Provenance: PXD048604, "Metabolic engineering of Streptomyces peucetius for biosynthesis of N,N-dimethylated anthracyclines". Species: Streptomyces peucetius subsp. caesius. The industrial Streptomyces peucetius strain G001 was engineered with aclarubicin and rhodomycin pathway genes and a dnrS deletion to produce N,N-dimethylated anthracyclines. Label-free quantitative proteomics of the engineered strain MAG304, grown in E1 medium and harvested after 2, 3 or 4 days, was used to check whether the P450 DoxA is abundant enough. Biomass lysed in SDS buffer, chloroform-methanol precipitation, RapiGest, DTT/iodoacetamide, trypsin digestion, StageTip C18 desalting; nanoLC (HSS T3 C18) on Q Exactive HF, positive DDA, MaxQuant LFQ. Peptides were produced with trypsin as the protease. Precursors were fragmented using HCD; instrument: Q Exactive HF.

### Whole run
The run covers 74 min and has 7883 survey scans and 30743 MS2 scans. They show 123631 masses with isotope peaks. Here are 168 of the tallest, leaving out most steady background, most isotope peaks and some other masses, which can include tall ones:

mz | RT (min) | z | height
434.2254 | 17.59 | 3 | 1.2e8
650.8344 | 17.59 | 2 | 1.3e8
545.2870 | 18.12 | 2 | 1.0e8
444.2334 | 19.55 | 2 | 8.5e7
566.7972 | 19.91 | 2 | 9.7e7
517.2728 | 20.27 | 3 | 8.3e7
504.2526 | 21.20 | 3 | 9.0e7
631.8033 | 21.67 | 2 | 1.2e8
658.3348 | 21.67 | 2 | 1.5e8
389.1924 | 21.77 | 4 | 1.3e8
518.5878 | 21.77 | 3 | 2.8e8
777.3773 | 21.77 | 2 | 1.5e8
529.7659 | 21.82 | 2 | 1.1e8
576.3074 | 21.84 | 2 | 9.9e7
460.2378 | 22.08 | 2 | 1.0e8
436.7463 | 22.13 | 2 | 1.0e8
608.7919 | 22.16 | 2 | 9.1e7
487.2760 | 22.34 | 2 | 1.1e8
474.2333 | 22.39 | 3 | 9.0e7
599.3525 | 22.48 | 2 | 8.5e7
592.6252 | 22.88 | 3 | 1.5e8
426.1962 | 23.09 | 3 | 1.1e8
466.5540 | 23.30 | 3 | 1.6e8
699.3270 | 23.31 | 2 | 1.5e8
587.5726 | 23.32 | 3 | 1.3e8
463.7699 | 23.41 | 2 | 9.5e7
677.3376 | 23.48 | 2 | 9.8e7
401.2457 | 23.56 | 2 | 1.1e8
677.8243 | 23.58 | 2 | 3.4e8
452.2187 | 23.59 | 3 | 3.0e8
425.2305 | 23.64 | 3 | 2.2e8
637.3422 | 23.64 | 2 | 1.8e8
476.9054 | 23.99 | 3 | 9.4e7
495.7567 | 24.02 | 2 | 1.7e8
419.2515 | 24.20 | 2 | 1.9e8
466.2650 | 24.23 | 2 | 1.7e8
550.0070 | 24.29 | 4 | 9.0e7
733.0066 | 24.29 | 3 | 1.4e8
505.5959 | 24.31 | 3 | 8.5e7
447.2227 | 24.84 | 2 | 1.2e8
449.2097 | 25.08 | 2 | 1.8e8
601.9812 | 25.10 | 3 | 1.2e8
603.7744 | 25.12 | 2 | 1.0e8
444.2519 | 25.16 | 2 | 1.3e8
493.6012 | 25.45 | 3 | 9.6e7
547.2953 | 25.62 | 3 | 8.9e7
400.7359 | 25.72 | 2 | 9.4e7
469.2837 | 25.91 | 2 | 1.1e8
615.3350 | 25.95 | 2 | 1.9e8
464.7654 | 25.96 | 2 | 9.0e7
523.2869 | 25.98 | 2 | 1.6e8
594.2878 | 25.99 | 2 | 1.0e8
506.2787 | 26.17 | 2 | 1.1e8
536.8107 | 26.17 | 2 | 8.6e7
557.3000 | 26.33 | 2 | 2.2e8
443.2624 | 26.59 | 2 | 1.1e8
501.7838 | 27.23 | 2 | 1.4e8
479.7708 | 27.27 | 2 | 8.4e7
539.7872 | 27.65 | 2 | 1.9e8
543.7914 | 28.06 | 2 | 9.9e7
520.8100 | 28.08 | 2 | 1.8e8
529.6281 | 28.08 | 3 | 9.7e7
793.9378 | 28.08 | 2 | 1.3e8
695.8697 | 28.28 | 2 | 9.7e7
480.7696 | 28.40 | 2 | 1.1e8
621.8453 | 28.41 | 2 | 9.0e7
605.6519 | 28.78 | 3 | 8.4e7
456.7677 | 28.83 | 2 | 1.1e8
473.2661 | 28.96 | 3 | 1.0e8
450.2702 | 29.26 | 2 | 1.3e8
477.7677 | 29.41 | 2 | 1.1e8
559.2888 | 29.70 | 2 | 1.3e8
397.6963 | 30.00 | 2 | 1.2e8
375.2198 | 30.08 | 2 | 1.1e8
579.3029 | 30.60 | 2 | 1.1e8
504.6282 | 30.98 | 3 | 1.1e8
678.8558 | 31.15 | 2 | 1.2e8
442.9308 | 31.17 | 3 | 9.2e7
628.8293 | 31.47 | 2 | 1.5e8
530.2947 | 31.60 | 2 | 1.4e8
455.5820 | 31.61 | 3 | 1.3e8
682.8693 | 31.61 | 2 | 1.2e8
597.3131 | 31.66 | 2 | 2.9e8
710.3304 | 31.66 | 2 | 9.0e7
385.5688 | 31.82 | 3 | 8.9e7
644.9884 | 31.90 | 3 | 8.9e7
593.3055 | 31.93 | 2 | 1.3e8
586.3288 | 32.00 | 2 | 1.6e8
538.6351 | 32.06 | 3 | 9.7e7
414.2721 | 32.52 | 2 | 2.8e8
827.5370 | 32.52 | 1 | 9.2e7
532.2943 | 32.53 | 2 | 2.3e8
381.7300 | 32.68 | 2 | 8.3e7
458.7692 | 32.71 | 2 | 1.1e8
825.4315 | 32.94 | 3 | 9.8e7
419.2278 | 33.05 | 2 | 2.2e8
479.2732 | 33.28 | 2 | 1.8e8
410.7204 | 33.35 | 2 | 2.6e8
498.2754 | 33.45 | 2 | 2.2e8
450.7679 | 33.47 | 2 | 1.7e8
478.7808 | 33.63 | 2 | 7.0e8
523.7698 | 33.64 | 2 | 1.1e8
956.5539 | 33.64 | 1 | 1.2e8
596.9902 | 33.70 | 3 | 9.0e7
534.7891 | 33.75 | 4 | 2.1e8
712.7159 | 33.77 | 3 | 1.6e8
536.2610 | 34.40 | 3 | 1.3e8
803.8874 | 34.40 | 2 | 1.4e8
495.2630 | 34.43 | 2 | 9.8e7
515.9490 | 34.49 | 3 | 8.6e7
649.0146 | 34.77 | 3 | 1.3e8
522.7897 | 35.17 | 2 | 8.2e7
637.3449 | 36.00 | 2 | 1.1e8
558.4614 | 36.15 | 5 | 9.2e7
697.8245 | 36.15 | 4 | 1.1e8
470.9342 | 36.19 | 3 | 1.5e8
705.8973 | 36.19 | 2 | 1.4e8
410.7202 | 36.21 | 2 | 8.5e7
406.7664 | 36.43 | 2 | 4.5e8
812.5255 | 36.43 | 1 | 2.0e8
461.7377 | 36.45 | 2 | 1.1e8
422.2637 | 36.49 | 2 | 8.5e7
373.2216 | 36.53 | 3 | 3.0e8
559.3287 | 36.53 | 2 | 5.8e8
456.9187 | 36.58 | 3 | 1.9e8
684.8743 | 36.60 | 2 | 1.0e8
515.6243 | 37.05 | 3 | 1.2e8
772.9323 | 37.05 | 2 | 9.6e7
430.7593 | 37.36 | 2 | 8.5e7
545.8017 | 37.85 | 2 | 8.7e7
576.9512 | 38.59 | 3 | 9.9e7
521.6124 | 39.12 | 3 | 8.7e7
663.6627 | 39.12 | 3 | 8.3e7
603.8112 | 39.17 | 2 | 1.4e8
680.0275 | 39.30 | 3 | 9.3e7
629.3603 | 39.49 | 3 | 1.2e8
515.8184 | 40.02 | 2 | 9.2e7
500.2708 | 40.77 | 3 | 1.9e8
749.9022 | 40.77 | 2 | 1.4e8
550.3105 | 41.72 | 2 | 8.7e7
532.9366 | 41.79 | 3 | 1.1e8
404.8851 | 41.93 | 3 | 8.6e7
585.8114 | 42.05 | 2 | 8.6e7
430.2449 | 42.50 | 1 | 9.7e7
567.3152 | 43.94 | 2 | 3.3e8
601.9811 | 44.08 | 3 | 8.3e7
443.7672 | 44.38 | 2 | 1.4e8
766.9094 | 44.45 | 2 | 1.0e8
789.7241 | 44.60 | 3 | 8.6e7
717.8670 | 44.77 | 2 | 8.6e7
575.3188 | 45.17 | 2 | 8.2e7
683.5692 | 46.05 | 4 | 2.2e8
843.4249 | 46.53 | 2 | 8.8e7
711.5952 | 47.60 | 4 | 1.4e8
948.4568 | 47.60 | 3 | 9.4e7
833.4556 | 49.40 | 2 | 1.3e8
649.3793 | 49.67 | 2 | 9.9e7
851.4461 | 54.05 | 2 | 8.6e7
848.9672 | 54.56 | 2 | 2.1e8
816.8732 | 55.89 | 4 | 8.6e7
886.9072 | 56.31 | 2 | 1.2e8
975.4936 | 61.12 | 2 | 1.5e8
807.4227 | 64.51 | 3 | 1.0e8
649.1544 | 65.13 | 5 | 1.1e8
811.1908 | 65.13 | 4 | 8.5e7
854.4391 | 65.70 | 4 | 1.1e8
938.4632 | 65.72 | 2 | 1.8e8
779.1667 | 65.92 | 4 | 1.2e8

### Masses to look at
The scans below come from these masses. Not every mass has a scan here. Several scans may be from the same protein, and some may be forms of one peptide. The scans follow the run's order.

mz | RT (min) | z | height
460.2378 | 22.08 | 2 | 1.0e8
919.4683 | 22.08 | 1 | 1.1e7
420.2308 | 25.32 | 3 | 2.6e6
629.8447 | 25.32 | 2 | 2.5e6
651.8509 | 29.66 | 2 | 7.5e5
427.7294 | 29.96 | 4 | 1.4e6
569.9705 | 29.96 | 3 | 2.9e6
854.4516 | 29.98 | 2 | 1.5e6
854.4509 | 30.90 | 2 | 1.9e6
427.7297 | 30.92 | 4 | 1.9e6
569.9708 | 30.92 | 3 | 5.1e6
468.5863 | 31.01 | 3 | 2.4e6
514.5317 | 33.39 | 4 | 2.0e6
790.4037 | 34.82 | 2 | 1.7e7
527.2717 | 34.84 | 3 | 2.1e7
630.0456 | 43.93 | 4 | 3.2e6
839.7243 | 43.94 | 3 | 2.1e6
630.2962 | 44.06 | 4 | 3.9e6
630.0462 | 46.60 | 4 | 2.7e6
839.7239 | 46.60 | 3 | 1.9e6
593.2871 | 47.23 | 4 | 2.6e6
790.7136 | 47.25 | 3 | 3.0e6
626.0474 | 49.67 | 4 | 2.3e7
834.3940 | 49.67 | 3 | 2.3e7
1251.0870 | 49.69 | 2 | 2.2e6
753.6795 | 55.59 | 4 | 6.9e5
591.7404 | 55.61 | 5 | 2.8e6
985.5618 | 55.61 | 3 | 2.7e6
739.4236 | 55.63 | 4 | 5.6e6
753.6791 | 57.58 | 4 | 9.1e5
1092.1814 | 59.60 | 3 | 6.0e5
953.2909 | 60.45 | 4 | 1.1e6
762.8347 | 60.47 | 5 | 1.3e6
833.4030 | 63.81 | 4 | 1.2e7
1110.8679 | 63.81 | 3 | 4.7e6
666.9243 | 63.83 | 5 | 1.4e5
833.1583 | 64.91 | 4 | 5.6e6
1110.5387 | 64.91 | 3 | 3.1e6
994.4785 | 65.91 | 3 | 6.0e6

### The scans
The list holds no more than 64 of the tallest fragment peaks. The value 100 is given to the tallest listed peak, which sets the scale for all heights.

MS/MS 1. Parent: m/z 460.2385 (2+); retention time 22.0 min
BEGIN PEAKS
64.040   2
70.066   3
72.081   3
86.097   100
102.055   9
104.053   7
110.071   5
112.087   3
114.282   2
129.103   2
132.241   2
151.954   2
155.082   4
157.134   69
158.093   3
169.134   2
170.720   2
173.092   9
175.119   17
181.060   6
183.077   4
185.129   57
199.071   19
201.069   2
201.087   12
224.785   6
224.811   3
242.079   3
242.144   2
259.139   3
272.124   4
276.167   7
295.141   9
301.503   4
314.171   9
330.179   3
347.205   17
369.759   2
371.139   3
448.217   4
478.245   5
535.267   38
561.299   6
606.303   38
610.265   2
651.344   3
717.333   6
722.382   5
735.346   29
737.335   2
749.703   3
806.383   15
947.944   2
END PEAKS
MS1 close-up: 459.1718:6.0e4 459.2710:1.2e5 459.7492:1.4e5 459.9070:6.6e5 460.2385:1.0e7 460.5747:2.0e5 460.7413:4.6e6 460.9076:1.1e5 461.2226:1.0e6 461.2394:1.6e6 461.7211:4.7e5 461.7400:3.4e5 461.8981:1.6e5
Peptide matches:
1. LAEAGMATR - 0.99
Source protein: Fructose-bisphosphate aldolase (fbaA, A0ABY6I8X1)
Interpreted peaks: L/I immonium = 86.10, E immonium = 102.06, M immonium = 104.05, R-NH3 immonium = 112.09, int(AT-H2O) = 155.08, a2 = 157.13, y1-NH3 = 158.09, int(AT) = 173.09, y1 = 175.12, int(AE-H2O) = 183.08, b2 = 185.13, int(AE) = 201.09, y2-NH3 = 259.14, int(AEA) = 272.12, y2 = 276.17, y6-NH3^2 = 295.14, b3 = 314.17, y3-NH3 = 330.18, y3 = 347.21, y4 = 478.25, y5 = 535.27, y6 = 606.30, y7-H2O = 717.33, y7 = 735.35, y8 = 806.38

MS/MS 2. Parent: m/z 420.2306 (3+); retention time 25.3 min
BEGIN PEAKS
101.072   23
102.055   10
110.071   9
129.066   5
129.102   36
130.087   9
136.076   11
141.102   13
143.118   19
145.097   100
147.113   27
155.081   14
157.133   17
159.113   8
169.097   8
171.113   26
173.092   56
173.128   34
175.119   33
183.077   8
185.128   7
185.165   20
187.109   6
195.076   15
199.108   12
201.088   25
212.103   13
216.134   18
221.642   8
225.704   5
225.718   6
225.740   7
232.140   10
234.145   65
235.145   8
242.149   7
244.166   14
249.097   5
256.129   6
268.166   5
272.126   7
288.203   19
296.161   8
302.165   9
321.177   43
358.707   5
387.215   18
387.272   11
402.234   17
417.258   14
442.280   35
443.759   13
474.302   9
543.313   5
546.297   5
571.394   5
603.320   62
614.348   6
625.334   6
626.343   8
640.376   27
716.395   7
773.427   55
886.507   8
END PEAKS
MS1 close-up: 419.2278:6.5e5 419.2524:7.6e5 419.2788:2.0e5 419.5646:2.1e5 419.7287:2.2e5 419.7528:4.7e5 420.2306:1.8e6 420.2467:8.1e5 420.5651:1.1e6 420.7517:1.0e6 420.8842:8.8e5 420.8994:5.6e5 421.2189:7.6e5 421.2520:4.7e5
Peptide matches:
1. TAEALGLGEK(cam)GR - 0.90
Source protein: Fructose-bisphosphate aldolase (fbaA, A0ABY6I8X1)
Interpreted peaks: E immonium = 102.06, a2 = 145.10, b2-H2O = 155.08, b2 = 173.09, y1 = 175.12, y2 = 232.14, int(ALG) = 242.15, int(AEA) = 272.13, y5^2 = 302.17, y6^2 = 358.71, y7^2 = 387.22, y3 = 417.26, y8^2 = 443.76, y4 = 546.30, y5 = 603.32, y6 = 716.40, y7 = 773.43, y8 = 886.51

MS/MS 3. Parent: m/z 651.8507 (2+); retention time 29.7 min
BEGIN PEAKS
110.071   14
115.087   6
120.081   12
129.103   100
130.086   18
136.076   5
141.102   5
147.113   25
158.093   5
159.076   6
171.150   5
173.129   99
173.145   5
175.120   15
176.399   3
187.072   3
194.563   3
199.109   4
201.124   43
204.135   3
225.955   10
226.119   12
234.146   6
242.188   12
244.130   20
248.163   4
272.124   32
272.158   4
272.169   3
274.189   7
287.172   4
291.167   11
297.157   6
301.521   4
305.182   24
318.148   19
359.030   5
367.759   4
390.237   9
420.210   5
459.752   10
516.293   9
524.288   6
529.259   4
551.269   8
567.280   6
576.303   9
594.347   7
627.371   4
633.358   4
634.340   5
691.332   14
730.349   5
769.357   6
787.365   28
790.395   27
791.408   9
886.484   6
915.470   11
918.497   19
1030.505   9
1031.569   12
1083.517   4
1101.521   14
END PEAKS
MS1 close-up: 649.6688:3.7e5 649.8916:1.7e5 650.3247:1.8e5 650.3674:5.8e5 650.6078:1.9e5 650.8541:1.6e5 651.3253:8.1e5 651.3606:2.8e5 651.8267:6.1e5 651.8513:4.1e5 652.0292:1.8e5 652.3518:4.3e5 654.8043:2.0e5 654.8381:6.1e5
Peptide matches:
1. DGVLKVDGEVGSK - 0.99
Source protein: Fructose-bisphosphate aldolase (fbaA, A0ABY6I8X1)
Interpreted peaks: y1-H2O = 129.10, y1-NH3 = 130.09, y1 = 147.11, y2 = 234.15, a3 = 244.13, b3 = 272.12, y3 = 291.17, y4 = 390.24, y9^2 = 459.75, y10^2 = 516.29, y6 = 576.30, y12^2 = 594.35, y7 = 691.33, y8 = 790.40, y9 = 918.50, y10 = 1031.57

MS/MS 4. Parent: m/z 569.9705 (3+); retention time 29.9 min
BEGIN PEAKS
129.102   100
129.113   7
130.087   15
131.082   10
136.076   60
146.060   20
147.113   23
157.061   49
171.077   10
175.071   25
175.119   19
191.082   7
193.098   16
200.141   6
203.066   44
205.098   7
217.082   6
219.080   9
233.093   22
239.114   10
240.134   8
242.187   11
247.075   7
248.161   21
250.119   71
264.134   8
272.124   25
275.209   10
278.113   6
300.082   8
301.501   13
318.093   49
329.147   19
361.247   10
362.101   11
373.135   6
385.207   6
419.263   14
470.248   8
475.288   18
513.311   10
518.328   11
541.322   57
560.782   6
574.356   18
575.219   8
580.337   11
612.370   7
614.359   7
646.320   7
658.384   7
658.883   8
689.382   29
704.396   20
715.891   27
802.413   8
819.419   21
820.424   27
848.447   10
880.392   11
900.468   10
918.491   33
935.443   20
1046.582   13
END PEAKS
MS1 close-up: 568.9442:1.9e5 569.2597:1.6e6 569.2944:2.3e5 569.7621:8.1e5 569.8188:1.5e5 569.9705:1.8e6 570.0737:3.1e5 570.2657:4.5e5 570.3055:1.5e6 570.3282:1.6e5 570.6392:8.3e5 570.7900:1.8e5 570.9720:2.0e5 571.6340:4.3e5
Peptide matches:
1. NYDGVLKVDGEVGSKK - 0.99
Source protein: Fructose-bisphosphate aldolase (fbaA, A0ABY6I8X1)
Interpreted peaks: y1-H2O = 129.10, y1-NH3 = 130.09, Y immonium = 136.08, y1 = 147.11, a2 = 250.12, int(DGV) = 272.12, y2 = 275.21, b2 = 278.11, int(DGVL) = 385.21, y4 = 419.26, y5 = 518.33, y11^2 = 580.34, y13^2 = 658.38, y13^2 iso1 = 658.88, y7 = 704.40, y14^2 = 715.89, y8 = 819.42, y9-H2O = 900.47, y9 = 918.49, y10 = 1046.58
Likely also present: SDDMDVNITK, charge 2, m/z 569.26; its peaks: b2 = 203.07, y2 = 248.16, b3 = 318.09, y3 = 361.25, y4 = 475.29, y5 = 574.36, y6 = 689.38, y7 = 820.42, y8 = 935.44

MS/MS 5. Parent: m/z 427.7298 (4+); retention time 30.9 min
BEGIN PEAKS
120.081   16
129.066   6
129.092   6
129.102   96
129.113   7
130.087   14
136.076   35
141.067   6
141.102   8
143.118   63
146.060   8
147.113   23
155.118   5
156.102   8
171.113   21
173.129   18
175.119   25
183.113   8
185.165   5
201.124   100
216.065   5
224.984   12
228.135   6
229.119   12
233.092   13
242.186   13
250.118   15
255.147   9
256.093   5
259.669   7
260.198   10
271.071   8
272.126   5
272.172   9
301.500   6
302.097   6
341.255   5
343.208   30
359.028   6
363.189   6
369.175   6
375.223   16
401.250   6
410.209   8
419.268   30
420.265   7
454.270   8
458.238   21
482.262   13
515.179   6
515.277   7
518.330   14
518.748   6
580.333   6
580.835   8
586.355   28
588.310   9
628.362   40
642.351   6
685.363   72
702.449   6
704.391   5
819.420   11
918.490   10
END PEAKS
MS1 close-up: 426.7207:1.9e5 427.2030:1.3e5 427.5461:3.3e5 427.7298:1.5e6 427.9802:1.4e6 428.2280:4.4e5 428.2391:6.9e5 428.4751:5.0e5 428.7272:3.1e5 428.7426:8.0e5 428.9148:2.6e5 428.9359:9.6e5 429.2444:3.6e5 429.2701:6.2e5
Same neutral mass as scan 4, at another charge. The peaks in common include that scan's y1, y4, y5, y7, y8, y9 and y11^2.
Peptide matches:
1. NYDGVLKVDGEVGSKK - 0.90
Source protein: Fructose-bisphosphate aldolase (fbaA, A0ABY6I8X1)
Interpreted peaks: y1-H2O = 129.10, y1-NH3 = 130.09, Y immonium = 136.08, y1 = 147.11, a2 = 250.12, y5^2 = 259.67, y4-H2O = 401.25, y8^2 = 410.21, y4 = 419.27, y10-NH3^2 = 515.28, y5 = 518.33, y11^2 = 580.33, y11^2 iso1 = 580.84, y7 = 704.39, y8 = 819.42, y9 = 918.49

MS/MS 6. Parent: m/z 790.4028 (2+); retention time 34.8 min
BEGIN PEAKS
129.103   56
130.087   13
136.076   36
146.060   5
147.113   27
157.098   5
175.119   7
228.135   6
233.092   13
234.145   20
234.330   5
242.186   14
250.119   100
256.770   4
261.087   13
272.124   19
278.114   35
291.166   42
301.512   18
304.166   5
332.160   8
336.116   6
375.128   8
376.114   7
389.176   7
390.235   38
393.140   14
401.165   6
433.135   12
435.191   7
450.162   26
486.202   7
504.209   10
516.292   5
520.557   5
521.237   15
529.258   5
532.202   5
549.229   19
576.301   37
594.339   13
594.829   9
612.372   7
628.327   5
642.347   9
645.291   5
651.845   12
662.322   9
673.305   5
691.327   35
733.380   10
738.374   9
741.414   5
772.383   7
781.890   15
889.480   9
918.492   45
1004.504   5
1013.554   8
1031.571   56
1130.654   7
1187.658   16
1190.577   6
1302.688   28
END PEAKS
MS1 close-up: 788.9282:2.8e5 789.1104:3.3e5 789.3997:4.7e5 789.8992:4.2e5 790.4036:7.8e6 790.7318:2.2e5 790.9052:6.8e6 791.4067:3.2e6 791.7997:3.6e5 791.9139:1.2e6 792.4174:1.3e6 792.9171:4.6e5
Compared with scan 4, this peptide measures about 128.10 Da lighter. Recurring here: that scan's b2 and y1. Shifted by that mass: scan 4's y4 to 291.17 (y3 here), y5 to 390.24 (y4 here), y7 to 576.30 (y6 here), y8 to 691.33 (y7 here), y10 to 918.49 (y9 here).
Peptide matches:
1. NYDGVLKVDGEVGSK - 0.99
Source protein: Fructose-bisphosphate aldolase (fbaA, A0ABY6I8X1)
Interpreted peaks: y1-H2O = 129.10, y1-NH3 = 130.09, Y immonium = 136.08, y1 = 147.11, int(GV) = 157.10, y2 = 234.15, int(LK) = 242.19, a2 = 250.12, b2-NH3 = 261.09, int(DGV) = 272.12, b2 = 278.11, y3 = 291.17, int(YDG) = 336.12, b3-H2O = 375.13, b3-NH3 = 376.11, y4 = 390.24, b3 = 393.14, int(VDGE) = 401.17, b4-NH3 = 433.14, int(YDGV) = 435.19, b4 = 450.16, y10^2 = 516.29, a5 = 521.24, b5-NH3 = 532.20, b5 = 549.23, y6 = 576.30, y12^2 = 594.34, b6-NH3 = 645.29, y13^2 = 651.85, b6 = 662.32, y7-H2O = 673.31, y7 = 691.33, y14^2 = 733.38, y8-H2O = 772.38, precursor-NH3^2 = 781.89, b8 = 889.48, y9 = 918.49, b9 = 1004.50, y10-H2O = 1013.55, y10 = 1031.57, y11 = 1130.65, y12 = 1187.66, b11 = 1190.58, y13 = 1302.69

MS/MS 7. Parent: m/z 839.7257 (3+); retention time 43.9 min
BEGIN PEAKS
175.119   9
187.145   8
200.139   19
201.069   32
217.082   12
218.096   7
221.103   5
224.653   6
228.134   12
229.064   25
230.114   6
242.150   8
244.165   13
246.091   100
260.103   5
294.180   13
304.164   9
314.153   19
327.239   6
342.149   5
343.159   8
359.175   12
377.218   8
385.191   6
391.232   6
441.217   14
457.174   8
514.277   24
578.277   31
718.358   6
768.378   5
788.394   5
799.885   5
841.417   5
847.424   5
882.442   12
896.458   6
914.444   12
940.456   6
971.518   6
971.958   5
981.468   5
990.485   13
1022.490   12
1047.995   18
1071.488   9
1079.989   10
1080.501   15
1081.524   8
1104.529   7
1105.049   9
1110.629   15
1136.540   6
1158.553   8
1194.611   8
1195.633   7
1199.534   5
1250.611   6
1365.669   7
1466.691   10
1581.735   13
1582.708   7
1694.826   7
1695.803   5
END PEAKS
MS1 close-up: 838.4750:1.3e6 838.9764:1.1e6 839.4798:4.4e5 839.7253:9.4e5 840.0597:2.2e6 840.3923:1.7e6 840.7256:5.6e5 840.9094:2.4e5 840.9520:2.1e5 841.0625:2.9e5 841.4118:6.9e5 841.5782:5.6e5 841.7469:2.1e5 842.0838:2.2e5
Peptide matches:
1. MNLDTDTQYAFTRPVADHM(ox)FK - 0.99
Source protein: Fructose-bisphosphate aldolase (fbaA, A0ABY6I8X1)
Interpreted peaks: int(NL-CO) = 200.14, int(DT) = 217.08, a2 = 218.10, int(NL) = 228.13, b2-NH3 = 229.06, int(TQ) = 230.11, b2 = 246.09, y2 = 294.18, b3-NH3 = 342.15, int(NLD) = 343.16, b3 = 359.18, y3-CH4SO = 377.22, y3 = 441.22, b4-NH3 = 457.17, y4-CH4SO = 514.28, y4 = 578.28, y12^2 = 718.36, y13^2 = 799.89, y15-CH4SO^2 = 882.44, y8-CH4SO = 896.46, y15^2 = 914.44, y16^2 = 971.96, y17-CH4SO^2 = 990.49, y17^2 = 1022.49, y18-CH4SO^2 = 1048.00, y18-NH3^2 = 1071.49, y18^2 = 1079.99, y19^2 = 1136.54, y13-NH3 = 1581.74

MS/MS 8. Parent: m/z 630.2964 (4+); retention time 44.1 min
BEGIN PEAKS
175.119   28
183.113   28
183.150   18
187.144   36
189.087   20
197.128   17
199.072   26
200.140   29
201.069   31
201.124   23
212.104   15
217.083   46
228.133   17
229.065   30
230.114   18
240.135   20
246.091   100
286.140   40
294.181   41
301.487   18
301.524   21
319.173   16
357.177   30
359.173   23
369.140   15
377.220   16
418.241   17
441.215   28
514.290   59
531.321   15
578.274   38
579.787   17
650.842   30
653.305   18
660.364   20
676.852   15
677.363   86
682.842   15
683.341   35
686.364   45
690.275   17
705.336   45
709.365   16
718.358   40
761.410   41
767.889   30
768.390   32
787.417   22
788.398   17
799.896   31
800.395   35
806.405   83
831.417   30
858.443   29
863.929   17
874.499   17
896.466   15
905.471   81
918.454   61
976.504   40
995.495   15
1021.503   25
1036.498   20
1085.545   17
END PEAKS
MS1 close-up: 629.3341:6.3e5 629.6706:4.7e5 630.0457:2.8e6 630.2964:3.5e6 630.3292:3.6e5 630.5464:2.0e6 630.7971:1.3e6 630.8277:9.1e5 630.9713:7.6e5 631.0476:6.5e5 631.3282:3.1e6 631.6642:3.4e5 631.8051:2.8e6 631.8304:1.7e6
Peptide matches:
1. MNLDTDTQYAFTRPVADHM(ox)FK via the M+1 peak - 0.98
Source protein: Fructose-bisphosphate aldolase (fbaA, A0ABY6I8X1)
Interpreted peaks: b2-NH3 = 229.07, b2 = 246.09, int(VAD) = 286.14, y2 = 294.18, b3 = 359.17, y3-CH4SO = 377.22, y3 = 441.22, y4 = 578.27, y11-CH4SO^2 = 650.84, y11^2 = 682.84, y11^2 iso1 = 683.34, y12-CH4SO^2 = 686.36, b6 = 690.28, y12^2 = 718.36, y13-CH4SO^2 = 767.89, y13-CH4SO^2 iso1 = 768.39, y13^2 = 799.90, y13^2 iso1 = 800.40, y14^2 = 863.93, y8-CH4SO = 896.47

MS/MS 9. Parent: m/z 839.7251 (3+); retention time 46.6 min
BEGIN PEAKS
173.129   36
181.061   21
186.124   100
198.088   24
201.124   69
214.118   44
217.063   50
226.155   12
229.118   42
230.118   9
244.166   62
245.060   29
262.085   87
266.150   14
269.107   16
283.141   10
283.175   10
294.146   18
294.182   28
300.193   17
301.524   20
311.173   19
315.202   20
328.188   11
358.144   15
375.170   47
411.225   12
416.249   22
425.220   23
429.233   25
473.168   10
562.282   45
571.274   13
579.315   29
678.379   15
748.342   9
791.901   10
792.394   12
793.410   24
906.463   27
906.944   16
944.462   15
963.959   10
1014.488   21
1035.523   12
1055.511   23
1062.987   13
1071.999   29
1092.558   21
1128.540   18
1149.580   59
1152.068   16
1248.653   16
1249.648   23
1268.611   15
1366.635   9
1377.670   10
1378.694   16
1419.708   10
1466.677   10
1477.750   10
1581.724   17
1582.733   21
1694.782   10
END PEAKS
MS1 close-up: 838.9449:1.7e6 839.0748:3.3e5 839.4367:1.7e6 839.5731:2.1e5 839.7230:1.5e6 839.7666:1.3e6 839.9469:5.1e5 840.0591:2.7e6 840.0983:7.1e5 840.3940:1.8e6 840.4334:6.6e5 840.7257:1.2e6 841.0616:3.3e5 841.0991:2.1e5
Peptide matches:
1. M(ox)NLDTDTQYAFTRPVADHMFK - 0.99
Source protein: Fructose-bisphosphate aldolase (fbaA, A0ABY6I8X1)
Interpreted peaks: b2-CH4SO = 198.09, b2-NH3 = 245.06, b2 = 262.09, y2 = 294.18, b3-CH4SO = 311.17, b3-NH3 = 358.14, b3 = 375.17, y3 = 425.22, b4-NH3 = 473.17, y4 = 562.28, y6 = 748.34, y13^2 = 791.90, y15^2 = 906.46, y8 = 944.46, y16^2 = 963.96, y17^2 = 1014.49, y18-H2O^2 = 1062.99, y18^2 = 1072.00, y19^2 = 1128.54, y12 = 1419.71
Likely also present: TVVEVGGEIDVYTAPK, charge 2, m/z 838.95; its peaks: b2 = 201.12, y2 = 244.17, b3 = 300.19, y3 = 315.20, y4 = 416.25, b4 = 429.23, y5 = 579.32, y6 = 678.38, y7 = 793.41, y10 = 1092.56, y11 = 1149.58, y12 = 1248.65

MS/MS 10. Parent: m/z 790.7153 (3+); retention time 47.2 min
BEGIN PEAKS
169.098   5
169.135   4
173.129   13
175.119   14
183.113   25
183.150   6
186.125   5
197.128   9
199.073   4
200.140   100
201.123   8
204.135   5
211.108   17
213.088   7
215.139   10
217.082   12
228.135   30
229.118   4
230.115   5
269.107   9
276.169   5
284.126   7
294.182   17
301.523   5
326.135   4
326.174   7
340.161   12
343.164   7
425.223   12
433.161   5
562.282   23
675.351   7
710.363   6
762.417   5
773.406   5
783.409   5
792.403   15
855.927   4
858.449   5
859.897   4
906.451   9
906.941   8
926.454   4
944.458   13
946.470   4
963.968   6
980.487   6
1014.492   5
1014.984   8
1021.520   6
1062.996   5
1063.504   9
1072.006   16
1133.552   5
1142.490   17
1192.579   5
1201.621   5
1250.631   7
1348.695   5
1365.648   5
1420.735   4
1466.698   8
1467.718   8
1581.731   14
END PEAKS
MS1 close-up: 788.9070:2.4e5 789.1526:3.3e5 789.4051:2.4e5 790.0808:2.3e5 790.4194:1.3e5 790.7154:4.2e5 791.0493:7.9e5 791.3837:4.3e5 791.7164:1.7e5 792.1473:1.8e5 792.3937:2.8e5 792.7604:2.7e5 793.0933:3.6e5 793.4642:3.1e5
Relative to scan 9, the neutral mass is about 147.03 Da lighter. Recurring here: that scan's y2, y3, y4, y8, y15^2, y16^2, y17^2 and y18^2. Shifted by that mass: scan 9's b3 to 228.14 (b2 here).
Peptide matches:
1. NLDTDTQYAFTRPVADHMFK - 0.99
Source protein: Fructose-bisphosphate aldolase (fbaA, A0ABY6I8X1)
Interpreted peaks: int(PV-CO) = 169.14, int(PV) = 197.13, int(DT-H2O) = 199.07, a2 = 200.14, int(LD-CO) = 201.12, b2-NH3 = 211.11, int(DT) = 217.08, b2 = 228.14, int(LD) = 229.12, int(TQ) = 230.12, int(HM) = 269.11, y2-H2O = 276.17, y2 = 294.18, b3-NH3 = 326.14, b3 = 343.16, y3 = 425.22, int(DTDT) = 433.16, y4 = 562.28, y12^2 = 710.36, y14^2 = 855.93, y15^2 = 906.45, y8-H2O = 926.45, y8 = 944.46, y16^2 = 963.97, y17^2 = 1014.49, y18-H2O^2 = 1063.00, y18-NH3^2 = 1063.50, y18^2 = 1072.01, y10 = 1201.62, y11 = 1348.70

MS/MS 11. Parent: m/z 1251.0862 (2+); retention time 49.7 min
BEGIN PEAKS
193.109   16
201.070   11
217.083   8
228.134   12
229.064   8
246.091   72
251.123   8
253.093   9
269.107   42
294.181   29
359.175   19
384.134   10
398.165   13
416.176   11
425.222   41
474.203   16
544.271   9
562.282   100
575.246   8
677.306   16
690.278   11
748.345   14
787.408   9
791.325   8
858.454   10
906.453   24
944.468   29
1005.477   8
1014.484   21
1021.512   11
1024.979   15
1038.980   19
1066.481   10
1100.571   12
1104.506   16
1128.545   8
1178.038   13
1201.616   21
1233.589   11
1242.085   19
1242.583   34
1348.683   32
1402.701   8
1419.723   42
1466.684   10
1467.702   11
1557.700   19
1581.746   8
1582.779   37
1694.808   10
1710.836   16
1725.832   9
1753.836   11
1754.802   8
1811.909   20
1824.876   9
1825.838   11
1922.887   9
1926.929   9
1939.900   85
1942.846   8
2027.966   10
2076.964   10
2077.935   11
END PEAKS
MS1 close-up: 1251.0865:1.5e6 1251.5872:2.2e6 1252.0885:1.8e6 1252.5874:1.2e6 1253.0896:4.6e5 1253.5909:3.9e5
Relative to scan 9, the neutral mass is about 16.00 Da lighter. The peaks in common include scan 9's y3, y4, y6, y8, y12, y15^2, y17^2 and y19^2. Shifted by that mass: scan 9's b2 to 246.09, b3 to 359.18.
Peptide matches:
1. MNLDTDTQYAFTRPVADHMFK - 0.99
Source protein: Fructose-bisphosphate aldolase (fbaA, A0ABY6I8X1)
Interpreted peaks: int(DT) = 217.08, int(NL) = 228.13, b2-NH3 = 229.06, b2 = 246.09, int(DH) = 253.09, int(HM) = 269.11, y2 = 294.18, b3 = 359.18, int(DHM) = 384.13, int(HMF) = 416.18, y3 = 425.22, b4 = 474.20, y4-H2O = 544.27, y4 = 562.28, b5 = 575.25, y5 = 677.31, b6 = 690.28, y6 = 748.35, b7 = 791.33, y15^2 = 906.45, y8 = 944.47, y17-H2O^2 = 1005.48, y17^2 = 1014.48, b18^2 = 1038.98, y9 = 1100.57, b19^2 = 1104.51, y19^2 = 1128.55, b20^2 = 1178.04, y10 = 1201.62, precursor-H2O^2 = 1242.09, precursor-NH3^2 = 1242.58, y11 = 1348.68, y12-NH3 = 1402.70, y12 = 1419.72, b13 = 1557.70, y13 = 1582.78, y14 = 1710.84, a15 = 1725.83, b15 = 1753.84, y15 = 1811.91, b16 = 1824.88, b17-NH3 = 1922.89, y16 = 1926.93, b17 = 1939.90, y17 = 2027.97, b18 = 2076.96

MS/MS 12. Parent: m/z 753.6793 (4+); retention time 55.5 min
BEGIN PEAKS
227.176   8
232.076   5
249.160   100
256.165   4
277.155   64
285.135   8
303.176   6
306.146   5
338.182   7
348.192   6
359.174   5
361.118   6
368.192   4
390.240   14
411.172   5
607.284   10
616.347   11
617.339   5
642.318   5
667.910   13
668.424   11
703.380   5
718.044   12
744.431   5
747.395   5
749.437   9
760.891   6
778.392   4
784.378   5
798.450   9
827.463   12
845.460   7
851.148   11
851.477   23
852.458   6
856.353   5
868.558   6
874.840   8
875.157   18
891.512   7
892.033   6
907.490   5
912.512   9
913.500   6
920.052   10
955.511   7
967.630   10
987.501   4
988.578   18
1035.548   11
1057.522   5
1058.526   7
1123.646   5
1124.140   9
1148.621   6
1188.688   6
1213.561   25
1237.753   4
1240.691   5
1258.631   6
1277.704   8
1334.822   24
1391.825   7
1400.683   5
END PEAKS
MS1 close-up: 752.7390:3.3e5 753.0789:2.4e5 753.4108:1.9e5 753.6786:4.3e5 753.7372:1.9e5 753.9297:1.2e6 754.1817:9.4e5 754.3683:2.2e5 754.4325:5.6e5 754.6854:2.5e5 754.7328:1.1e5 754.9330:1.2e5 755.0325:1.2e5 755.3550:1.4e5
Peptide matches:
1. YLLAASFGNVHGVYK(cam)PGNVVLRPELLK - 0.35
2. something else - 0.65
Source protein: Fructose-bisphosphate aldolase (fbaA, A0ABY6I8X1), if the peptide is right
Interpreted peaks: int(LL) = 227.18, a2 = 249.16, int(LAA) = 256.17, b2 = 277.16, int(ASF) = 306.15, int(PGNV) = 368.19, b3 = 390.24, y12^2 = 667.91, y20^3 = 749.44, y21^3 = 798.45, y22^3 = 827.46, y23^3 = 851.15, y23^3 iso1 = 851.48, y7 = 868.56, b17-H2O^2 = 907.49, y25^3 = 912.51, y16^2 = 920.05, y8 = 967.63, y17^2 = 988.58, y20^2 = 1123.65, y20^2 iso1 = 1124.14, y11 = 1237.75, y22^2 = 1240.69, y12 = 1334.82

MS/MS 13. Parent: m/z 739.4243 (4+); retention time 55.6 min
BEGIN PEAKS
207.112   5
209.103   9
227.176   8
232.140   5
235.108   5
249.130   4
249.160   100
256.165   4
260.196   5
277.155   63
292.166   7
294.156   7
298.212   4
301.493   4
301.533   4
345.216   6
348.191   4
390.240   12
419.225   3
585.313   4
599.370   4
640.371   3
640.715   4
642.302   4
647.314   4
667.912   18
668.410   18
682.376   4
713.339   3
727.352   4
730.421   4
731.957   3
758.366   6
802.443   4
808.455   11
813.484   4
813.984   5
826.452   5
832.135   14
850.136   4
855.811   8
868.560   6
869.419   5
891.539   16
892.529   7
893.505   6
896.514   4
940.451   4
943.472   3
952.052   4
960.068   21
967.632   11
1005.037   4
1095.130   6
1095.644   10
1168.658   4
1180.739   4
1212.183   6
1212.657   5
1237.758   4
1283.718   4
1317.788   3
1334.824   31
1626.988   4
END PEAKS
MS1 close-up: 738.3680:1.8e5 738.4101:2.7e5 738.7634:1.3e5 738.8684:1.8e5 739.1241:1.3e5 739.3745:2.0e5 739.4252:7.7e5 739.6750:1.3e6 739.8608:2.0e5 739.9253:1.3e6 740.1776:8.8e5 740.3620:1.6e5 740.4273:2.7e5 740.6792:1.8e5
Peptide matches:
1. YLLAASFGNVHGVYKPGNVVLRPELLK - 0.99
Source protein: Fructose-bisphosphate aldolase (fbaA, A0ABY6I8X1)
Interpreted peaks: int(SF-CO) = 207.11, int(LL) = 227.18, int(SF) = 235.11, a2 = 249.16, int(LAA) = 256.17, y2 = 260.20, b2 = 277.16, int(YK) = 292.17, int(VHG) = 294.16, int(LLA) = 298.21, b3 = 390.24, y5 = 599.37, y17^3 = 640.37, y12^2 = 667.91, y12^2 iso1 = 668.41, y20^3 = 730.42, y13^2 = 731.96, y22^3 = 808.46, y14^2 = 813.48, y14^2 iso1 = 813.98, y23^3 = 832.14, y24^3 = 855.81, y7 = 868.56, y16^2 = 891.54, y25^3 = 893.51, y17^2 = 960.07, y8 = 967.63, y20^2 = 1095.13, y21^2 = 1168.66, y10 = 1180.74, y22^2 = 1212.18, y11 = 1237.76, y12-NH3 = 1317.79, y12 = 1334.82

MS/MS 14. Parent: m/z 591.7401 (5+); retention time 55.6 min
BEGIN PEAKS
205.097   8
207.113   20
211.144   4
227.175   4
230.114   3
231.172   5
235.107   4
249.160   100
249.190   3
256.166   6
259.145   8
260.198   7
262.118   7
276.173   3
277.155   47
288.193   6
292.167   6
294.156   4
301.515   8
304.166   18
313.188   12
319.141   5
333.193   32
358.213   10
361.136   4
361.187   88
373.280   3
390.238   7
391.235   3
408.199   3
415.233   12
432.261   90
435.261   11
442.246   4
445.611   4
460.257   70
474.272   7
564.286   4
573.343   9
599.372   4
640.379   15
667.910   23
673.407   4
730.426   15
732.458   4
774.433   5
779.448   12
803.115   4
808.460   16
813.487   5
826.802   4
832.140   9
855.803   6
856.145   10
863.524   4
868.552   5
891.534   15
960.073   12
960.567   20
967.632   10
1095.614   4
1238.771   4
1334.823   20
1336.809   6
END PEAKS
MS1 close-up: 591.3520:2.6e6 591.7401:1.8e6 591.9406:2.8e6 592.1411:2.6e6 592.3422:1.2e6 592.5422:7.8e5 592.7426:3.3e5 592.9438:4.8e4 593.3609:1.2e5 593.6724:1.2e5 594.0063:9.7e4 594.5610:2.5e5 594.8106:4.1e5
Same neutral mass as scan 13, at another charge and at about the same time. Shared peaks include that scan's y14^2, y16^2, y17^2, y17^3, y20^3, y22^3, y23^3 and y24^3.
Peptide matches:
1. YLLAASFGNVHGVYKPGNVVLRPELLK - 0.99
Source protein: Fructose-bisphosphate aldolase (fbaA, A0ABY6I8X1)
Interpreted peaks: int(AAS) = 230.11, a2 = 249.16, int(LAA) = 256.17, b2-H2O = 259.15, y2 = 260.20, b2 = 277.16, int(VHG) = 294.16, int(NVV) = 313.19, int(FGN) = 319.14, y3 = 373.28, b3 = 390.24, int(VYK) = 391.24, int(GNVH) = 408.20, y12^3 = 445.61, y5 = 599.37, y17^3 = 640.38, y12^2 = 667.91, y18^3 = 673.41, y20^3 = 730.43, y21^3 = 779.45, y22^3 = 808.46, y14^2 = 813.49, y23^3 = 832.14, y24^3 = 855.80, y24^3 iso1 = 856.15, y7 = 868.55, y16^2 = 891.53, y17^2 = 960.07, y17^2 iso1 = 960.57, y8 = 967.63, y12 = 1334.82

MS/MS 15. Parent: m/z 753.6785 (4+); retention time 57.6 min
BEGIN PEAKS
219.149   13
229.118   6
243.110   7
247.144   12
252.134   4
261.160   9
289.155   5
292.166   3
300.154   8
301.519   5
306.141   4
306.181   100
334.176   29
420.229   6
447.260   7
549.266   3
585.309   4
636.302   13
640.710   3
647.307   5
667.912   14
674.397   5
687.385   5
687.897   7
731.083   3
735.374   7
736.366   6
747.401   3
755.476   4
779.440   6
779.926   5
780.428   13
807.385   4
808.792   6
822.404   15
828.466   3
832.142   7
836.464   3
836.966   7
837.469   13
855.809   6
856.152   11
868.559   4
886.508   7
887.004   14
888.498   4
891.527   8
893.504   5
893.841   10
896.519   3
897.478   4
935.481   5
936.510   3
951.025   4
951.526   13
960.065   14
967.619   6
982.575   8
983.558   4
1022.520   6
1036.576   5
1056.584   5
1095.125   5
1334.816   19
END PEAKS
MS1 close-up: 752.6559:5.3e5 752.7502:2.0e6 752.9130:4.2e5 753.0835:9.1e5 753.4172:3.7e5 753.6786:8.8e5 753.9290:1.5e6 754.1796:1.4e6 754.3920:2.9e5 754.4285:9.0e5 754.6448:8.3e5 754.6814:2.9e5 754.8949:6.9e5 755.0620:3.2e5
Peptide matches:
1. (cam)-YLLAASFGNVHGVYKPGNVVLRPELLK - 0.35
2. something else - 0.65
Source protein: Fructose-bisphosphate aldolase (fbaA, A0ABY6I8X1), if the peptide is right
Interpreted peaks: int(YK) = 292.17, a2 = 306.18, b2 = 334.18, b3 = 447.26, y12^2 = 667.91, y6 = 755.48, y21^3 = 779.44, y23^3 = 832.14, b23^3 = 837.47, y24^3 = 855.81, y24^3 iso1 = 856.15, y7 = 868.56, y16^2 = 891.53, y25^3 = 893.50, y25^3 iso1 = 893.84, y17^2 = 960.07, y8 = 967.62, y20^2 = 1095.13, y12 = 1334.82

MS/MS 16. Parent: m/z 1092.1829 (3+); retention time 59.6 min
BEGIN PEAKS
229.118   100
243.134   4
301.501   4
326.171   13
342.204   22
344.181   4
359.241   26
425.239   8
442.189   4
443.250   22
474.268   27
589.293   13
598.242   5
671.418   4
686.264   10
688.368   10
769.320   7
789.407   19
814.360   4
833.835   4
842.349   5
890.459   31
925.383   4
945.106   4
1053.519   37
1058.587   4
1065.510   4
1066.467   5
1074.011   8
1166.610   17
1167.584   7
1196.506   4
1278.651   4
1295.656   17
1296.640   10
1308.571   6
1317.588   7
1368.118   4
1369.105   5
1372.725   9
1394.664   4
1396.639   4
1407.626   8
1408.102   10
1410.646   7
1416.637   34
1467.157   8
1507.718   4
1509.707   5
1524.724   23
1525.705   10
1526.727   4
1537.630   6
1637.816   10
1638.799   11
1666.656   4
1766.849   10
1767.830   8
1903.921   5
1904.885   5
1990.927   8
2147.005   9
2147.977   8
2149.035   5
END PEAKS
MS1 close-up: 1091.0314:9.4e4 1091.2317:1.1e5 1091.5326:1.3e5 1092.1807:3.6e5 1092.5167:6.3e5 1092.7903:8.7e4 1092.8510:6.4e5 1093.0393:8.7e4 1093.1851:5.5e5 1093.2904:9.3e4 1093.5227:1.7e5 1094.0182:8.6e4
Peptide matches:
1. VEITPTGGEEDGVSHEINDELYTTVDDALR - 0.50
2. VEITPTGGEEDGVSHEINDELYTTVDDAIR - 0.50
I/L variants: identical fragment masses.
Source protein: Fructose-bisphosphate aldolase (fbaA, A0ABY6I8X1)
Interpreted peaks for the leading candidate: b2 = 229.12, int(EI) = 243.13, int(EIT-H2O) = 326.17, b3 = 342.20, int(EIT) = 344.18, y3 = 359.24, b4-H2O = 425.24, b4 = 443.25, y4 = 474.27, y5 = 589.29, y6 = 688.37, y7 = 789.41, y8 = 890.46, y9 = 1053.52, y19-NH3^2 = 1065.51, y19^2 = 1074.01, y10 = 1166.61, y11 = 1295.66, y24-H2O^2 = 1308.57, y24^2 = 1317.59, y25^2 = 1368.12, y26-H2O^2 = 1407.63, y26^2 = 1416.64, y27^2 = 1467.16, y13-NH3 = 1507.72, y13 = 1524.72, y14 = 1637.82, y15 = 1766.85, y16 = 1903.92, y17 = 1990.93, y19 = 2147.01

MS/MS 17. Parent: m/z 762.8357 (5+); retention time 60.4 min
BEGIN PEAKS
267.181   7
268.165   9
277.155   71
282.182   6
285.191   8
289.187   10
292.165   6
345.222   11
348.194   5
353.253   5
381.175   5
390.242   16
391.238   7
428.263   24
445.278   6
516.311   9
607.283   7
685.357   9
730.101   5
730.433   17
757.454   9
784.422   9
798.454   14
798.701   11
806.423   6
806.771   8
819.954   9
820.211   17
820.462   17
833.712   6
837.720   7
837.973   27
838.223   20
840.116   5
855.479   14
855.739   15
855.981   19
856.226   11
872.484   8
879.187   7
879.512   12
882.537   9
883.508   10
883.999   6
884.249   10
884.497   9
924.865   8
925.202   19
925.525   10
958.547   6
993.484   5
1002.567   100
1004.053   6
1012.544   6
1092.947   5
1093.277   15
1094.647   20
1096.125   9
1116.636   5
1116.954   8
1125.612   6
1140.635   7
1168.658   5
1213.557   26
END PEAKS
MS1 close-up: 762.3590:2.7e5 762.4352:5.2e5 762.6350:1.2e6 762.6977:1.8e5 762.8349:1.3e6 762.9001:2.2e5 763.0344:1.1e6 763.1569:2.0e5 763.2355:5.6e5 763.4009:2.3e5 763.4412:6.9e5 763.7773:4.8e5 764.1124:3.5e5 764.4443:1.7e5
Peptide matches:
1. YLLAASFGNVHGVYKPGNVVLRPELLKDLQAGVAAK via the M+2 peak - 0.90
Source protein: Fructose-bisphosphate aldolase (fbaA, A0ABY6I8X1)
Interpreted peaks: b2 = 277.16, y3 = 289.19, b3 = 390.24, y5 = 445.28, y6 = 516.31, y21^3 = 730.10, y21^3 iso1 = 730.43, y8 = 757.45, y9 = 872.48, y25^3 = 879.19, y26^3 = 924.87, y26^3 iso1 = 925.20, y31^3 = 1092.95, y31^3 iso1 = 1093.28, y21^2 = 1094.65, y32^3 = 1116.64

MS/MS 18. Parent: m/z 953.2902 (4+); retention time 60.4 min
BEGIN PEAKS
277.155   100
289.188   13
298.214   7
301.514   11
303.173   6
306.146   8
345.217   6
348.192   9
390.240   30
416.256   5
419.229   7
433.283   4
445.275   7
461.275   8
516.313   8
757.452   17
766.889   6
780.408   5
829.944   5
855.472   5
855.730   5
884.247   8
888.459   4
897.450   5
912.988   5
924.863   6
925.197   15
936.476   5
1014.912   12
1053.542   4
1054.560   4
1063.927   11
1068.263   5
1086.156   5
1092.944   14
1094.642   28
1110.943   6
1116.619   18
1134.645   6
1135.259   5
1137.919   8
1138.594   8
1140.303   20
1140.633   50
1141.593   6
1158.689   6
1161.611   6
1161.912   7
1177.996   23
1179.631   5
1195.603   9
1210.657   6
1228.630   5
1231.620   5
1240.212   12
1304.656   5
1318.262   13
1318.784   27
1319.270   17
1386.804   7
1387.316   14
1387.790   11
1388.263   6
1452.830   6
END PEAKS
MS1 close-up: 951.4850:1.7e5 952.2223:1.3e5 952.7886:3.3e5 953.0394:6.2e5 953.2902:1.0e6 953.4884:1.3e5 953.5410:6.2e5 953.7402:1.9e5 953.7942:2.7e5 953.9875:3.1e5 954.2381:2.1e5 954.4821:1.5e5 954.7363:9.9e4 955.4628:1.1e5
Peptide matches:
1. YLLAASFGNVHGVYKPGNVVLRPELLKDLQAGVAAK via the M+2 peak - 0.60
2. YLLAASFGN(deam)VHGVYKPGNVVLRPELLKDLQAGVAAK via the M+1 peak - 0.30
The extra dalton could be deamidation or an isotope peak.
Source protein: Fructose-bisphosphate aldolase (fbaA, A0ABY6I8X1)
Interpreted peaks for the leading candidate: b2 = 277.16, y3 = 289.19, int(LLA) = 298.21, int(ASF) = 306.15, b3 = 390.24, a4 = 433.28, y5 = 445.28, b4 = 461.28, y6 = 516.31, y8 = 757.45, y33^4 = 855.47, y33^4 iso1 = 855.73, y26^3 = 924.86, y26^3 iso1 = 925.20, b18-NH3^2 = 936.48, y29^3 = 1014.91, y30^3 = 1063.93, y31^3 = 1092.94, y21^2 = 1094.64, y32^3 = 1116.62, y33^3 = 1140.30, y33^3 iso1 = 1140.63, y22^2 = 1158.69, y34^3 = 1178.00, y23^2 = 1240.21, y25^2 = 1318.26, y26^2 = 1386.80, y26^2 iso1 = 1387.32, y14 = 1452.83

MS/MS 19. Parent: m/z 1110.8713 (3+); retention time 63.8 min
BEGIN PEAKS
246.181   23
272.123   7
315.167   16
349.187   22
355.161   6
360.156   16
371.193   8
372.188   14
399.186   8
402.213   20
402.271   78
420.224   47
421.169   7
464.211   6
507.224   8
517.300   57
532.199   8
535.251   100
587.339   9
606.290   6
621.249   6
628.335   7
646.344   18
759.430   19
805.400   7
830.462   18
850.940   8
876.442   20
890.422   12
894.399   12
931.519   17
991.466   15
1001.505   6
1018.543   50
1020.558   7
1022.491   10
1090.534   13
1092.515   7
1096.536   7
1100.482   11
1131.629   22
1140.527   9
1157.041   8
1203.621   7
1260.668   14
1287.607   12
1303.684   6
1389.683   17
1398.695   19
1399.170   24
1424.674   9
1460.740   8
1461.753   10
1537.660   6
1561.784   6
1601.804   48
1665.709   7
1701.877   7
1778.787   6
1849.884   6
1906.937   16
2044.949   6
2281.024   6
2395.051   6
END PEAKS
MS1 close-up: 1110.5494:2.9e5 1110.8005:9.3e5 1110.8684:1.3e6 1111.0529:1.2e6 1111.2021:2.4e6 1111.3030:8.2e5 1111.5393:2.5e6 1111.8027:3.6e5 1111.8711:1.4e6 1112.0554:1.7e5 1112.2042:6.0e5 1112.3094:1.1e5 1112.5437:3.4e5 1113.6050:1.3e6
Peptide matches:
1. YGKADPFDFVFHGGSGSTAEEISTALEN(deam)GVVK - 0.99
Source protein: Fructose-bisphosphate aldolase (fbaA, A0ABY6I8X1)
Interpreted peaks: y2 = 246.18, int(N(deam)GV) = 272.12, y6-NH3^2 = 315.17, b3 = 349.19, int(DPF) = 360.16, int(N(deam)GVV) = 371.19, int(GKAD) = 372.19, b4-H2O = 402.21, y4 = 402.27, b4 = 420.22, int(PFDF) = 507.22, y5 = 517.30, b5 = 535.25, int(PFDFV) = 606.29, y6-H2O = 628.34, y6 = 646.34, y7 = 759.43, y8 = 830.46, b8 = 894.40, y9 = 931.52, y10-NH3 = 1001.51, y10 = 1018.54, y21^2 = 1022.49, b21^2 = 1100.48, y11 = 1131.63, b10 = 1140.53, b22^2 = 1157.04, y12 = 1260.67, b11 = 1287.61, y27-H2O^2 = 1389.68, y27^2 = 1398.70, b12 = 1424.67, y14 = 1460.74, y14 iso1 = 1461.75, y15 = 1561.78, b16-NH3 = 1665.71, y19 = 1849.88, y20 = 1906.94

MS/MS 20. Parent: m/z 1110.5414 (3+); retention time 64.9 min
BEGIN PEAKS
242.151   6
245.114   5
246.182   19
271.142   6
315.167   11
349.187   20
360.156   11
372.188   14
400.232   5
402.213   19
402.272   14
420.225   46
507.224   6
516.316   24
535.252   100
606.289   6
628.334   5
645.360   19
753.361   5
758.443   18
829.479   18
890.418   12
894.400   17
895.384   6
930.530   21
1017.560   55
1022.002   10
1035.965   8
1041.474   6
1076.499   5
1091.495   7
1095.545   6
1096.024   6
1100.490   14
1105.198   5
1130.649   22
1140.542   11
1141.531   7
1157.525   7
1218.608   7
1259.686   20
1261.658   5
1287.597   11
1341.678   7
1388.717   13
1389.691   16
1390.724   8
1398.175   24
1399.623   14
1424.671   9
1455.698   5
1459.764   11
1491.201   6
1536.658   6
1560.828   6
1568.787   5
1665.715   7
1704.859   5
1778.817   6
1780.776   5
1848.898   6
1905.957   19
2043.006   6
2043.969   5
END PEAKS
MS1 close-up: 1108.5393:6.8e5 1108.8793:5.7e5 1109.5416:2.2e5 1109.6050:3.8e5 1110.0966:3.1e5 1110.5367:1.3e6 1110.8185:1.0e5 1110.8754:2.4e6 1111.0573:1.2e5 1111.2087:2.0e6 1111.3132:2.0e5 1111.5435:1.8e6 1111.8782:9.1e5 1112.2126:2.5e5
Compared with scan 19, the neutral mass is about 0.99 Da lighter. Recurring here: that scan's b5, b8, b10, b11, b12, b21^2, y2 and y4. Shifted by that mass: scan 19's y5 to 516.32, y6 to 645.36, y7 to 758.44, y8 to 829.48, y9 to 930.53.
Peptide matches:
1. YGKADPFDFVFHGGSGSTAEEISTALENGVVK - 0.99
Source protein: Fructose-bisphosphate aldolase (fbaA, A0ABY6I8X1)
Interpreted peaks: y2 = 246.18, int(NGV) = 271.14, int(KAD) = 315.17, b3 = 349.19, int(DPF) = 360.16, int(GKAD) = 372.19, b4-H2O = 402.21, y4 = 402.27, b4 = 420.23, int(PFDF) = 507.22, y5 = 516.32, b5 = 535.25, int(PFDFV) = 606.29, y6-NH3 = 628.33, y6 = 645.36, int(PFDFVF) = 753.36, y7 = 758.44, y8 = 829.48, b8 = 894.40, y9 = 930.53, y10 = 1017.56, y21^2 = 1022.00, b20^2 = 1035.97, b9 = 1041.47, b21-H2O^2 = 1091.50, y22^2 = 1095.55, b21^2 = 1100.49, y11 = 1130.65, b10 = 1140.54, y24^2 = 1218.61, y12 = 1259.69, b11 = 1287.60, y13 = 1388.72, y27^2 = 1398.18, b12 = 1424.67, y28^2 = 1455.70, y14 = 1459.76, y29^2 = 1491.20, y15 = 1560.83, b16-NH3 = 1665.72, y17 = 1704.86, y19 = 1848.90, y20 = 1905.96, y21 = 2043.01

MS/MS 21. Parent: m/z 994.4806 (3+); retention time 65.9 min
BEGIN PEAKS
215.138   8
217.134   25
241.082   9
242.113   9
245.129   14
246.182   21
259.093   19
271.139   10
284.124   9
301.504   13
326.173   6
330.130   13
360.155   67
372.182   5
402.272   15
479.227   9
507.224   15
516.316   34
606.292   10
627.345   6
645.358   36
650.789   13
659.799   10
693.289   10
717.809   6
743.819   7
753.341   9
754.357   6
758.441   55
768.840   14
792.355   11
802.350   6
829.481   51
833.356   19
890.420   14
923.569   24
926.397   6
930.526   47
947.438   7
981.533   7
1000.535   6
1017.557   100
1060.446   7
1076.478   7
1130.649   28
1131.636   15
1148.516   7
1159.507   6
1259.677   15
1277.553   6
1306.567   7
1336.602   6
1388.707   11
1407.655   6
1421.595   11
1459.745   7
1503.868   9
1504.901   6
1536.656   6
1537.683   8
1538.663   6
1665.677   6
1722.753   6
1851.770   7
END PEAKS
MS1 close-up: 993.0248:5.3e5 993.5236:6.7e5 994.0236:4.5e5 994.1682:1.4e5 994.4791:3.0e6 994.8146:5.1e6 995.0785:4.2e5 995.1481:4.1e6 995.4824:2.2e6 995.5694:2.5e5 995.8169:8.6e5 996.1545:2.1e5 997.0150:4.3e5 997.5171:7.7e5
Compared with scan 20, this peptide measures about 348.18 Da lighter. The peaks in common include that scan's y7, y8, y9, y10, y11, y12, y13 and y14. Shifted by that mass, divided by the ion's charge: that scan's b9 to 693.29 (b6 here), b10 to 792.36 (b7 here), b12 to 1076.48 (b9 here), b21^2 to 926.40 (b18^2 here).
Peptide matches:
1. ADPFDFVFHGGSGSTAEEISTALENGVVK - 0.99
Source protein: Fructose-bisphosphate aldolase (fbaA, A0ABY6I8X1)
Interpreted peaks: int(PF-CO) = 217.13, int(EE-H2O) = 241.08, int(PF) = 245.13, y2 = 246.18, int(EE) = 259.09, int(NGV) = 271.14, b3 = 284.12, int(AEE) = 330.13, int(DPF) = 360.16, y4 = 402.27, int(PFDF) = 507.22, y5 = 516.32, int(PFDFV) = 606.29, y6-H2O = 627.35, y6 = 645.36, b6 = 693.29, y7 = 758.44, b7 = 792.36, y8 = 829.48, b18^2 = 926.40, y9 = 930.53, y10-NH3 = 1000.54, y10 = 1017.56, b9 = 1076.48, y11 = 1130.65, y12 = 1259.68, b12 = 1277.55, y13 = 1388.71, b14 = 1421.60, y14 = 1459.75, b17 = 1722.75, b18 = 1851.77

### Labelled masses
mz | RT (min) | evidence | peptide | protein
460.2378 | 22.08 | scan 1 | LAEAGMATR | fbaA
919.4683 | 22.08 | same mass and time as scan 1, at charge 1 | LAEAGMATR | fbaA
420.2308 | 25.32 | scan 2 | TAEALGLGEK(cam)GR | fbaA
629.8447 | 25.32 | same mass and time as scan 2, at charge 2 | TAEALGLGEK(cam)GR | fbaA
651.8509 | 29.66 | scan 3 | DGVLKVDGEVGSK | fbaA
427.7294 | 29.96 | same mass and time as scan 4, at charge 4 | NYDGVLKVDGEVGSKK | fbaA
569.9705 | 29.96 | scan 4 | NYDGVLKVDGEVGSKK | fbaA
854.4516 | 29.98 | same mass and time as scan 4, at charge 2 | NYDGVLKVDGEVGSKK | fbaA
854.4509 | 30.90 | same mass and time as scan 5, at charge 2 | NYDGVLKVDGEVGSKK | fbaA
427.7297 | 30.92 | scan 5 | NYDGVLKVDGEVGSKK | fbaA
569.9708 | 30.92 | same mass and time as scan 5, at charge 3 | NYDGVLKVDGEVGSKK | fbaA
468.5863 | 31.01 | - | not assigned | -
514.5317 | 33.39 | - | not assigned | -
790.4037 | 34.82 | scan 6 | NYDGVLKVDGEVGSK | fbaA
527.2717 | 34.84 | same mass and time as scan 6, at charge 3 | NYDGVLKVDGEVGSK | fbaA
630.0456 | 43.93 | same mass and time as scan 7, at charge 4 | MNLDTDTQYAFTRPVADHM(ox)FK | fbaA
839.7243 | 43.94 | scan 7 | MNLDTDTQYAFTRPVADHM(ox)FK | fbaA
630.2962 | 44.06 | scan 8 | MNLDTDTQYAFTRPVADHM(ox)FK via the M+1 peak | fbaA
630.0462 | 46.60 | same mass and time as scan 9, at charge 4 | M(ox)NLDTDTQYAFTRPVADHMFK | fbaA
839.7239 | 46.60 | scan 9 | M(ox)NLDTDTQYAFTRPVADHMFK | fbaA
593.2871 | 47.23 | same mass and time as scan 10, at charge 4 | NLDTDTQYAFTRPVADHMFK | fbaA
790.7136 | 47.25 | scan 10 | NLDTDTQYAFTRPVADHMFK | fbaA
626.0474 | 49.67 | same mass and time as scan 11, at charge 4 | MNLDTDTQYAFTRPVADHMFK | fbaA
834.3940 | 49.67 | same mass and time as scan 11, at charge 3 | MNLDTDTQYAFTRPVADHMFK | fbaA
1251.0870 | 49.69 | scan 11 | MNLDTDTQYAFTRPVADHMFK | fbaA
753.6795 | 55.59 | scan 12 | YLLAASFGNVHGVYK(cam)PGNVVLRPELLK (only a guess) | fbaA, if the peptide is right
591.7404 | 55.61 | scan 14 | YLLAASFGNVHGVYKPGNVVLRPELLK | fbaA
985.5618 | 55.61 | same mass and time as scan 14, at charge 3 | YLLAASFGNVHGVYKPGNVVLRPELLK | fbaA
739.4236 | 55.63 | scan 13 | YLLAASFGNVHGVYKPGNVVLRPELLK | fbaA
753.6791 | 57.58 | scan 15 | (cam)-YLLAASFGNVHGVYKPGNVVLRPELLK (only a guess) | fbaA, if the peptide is right
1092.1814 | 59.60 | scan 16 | VEITPTGGEEDGVSHEINDELYTTVDDALR (I or L uncertain) | fbaA
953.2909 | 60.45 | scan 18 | YLLAASFGNVHGVYKPGNVVLRPELLKDLQAGVAAK via the M+2 peak (uncertain) | fbaA
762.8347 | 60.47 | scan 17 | YLLAASFGNVHGVYKPGNVVLRPELLKDLQAGVAAK via the M+2 peak | fbaA
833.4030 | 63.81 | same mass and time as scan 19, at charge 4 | YGKADPFDFVFHGGSGSTAEEISTALEN(deam)GVVK | fbaA
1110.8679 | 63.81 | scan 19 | YGKADPFDFVFHGGSGSTAEEISTALEN(deam)GVVK | fbaA
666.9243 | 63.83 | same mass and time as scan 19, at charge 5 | YGKADPFDFVFHGGSGSTAEEISTALEN(deam)GVVK | fbaA
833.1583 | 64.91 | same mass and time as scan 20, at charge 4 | YGKADPFDFVFHGGSGSTAEEISTALENGVVK | fbaA
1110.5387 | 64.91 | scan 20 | YGKADPFDFVFHGGSGSTAEEISTALENGVVK | fbaA
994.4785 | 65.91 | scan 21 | ADPFDFVFHGGSGSTAEEISTALENGVVK | fbaA

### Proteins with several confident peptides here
- Scans 1, 2, 3, 4, 5, 6, 7, 8, 9, 10, 11, 13, 14, 16, 17, 18, 19, 20 and 21: 12 peptides of Fructose-bisphosphate aldolase (fbaA, A0ABY6I8X1). These scans cover residues 160-306 and 316-324 of its 340 residues. Scans 12 and 15 may belong here too.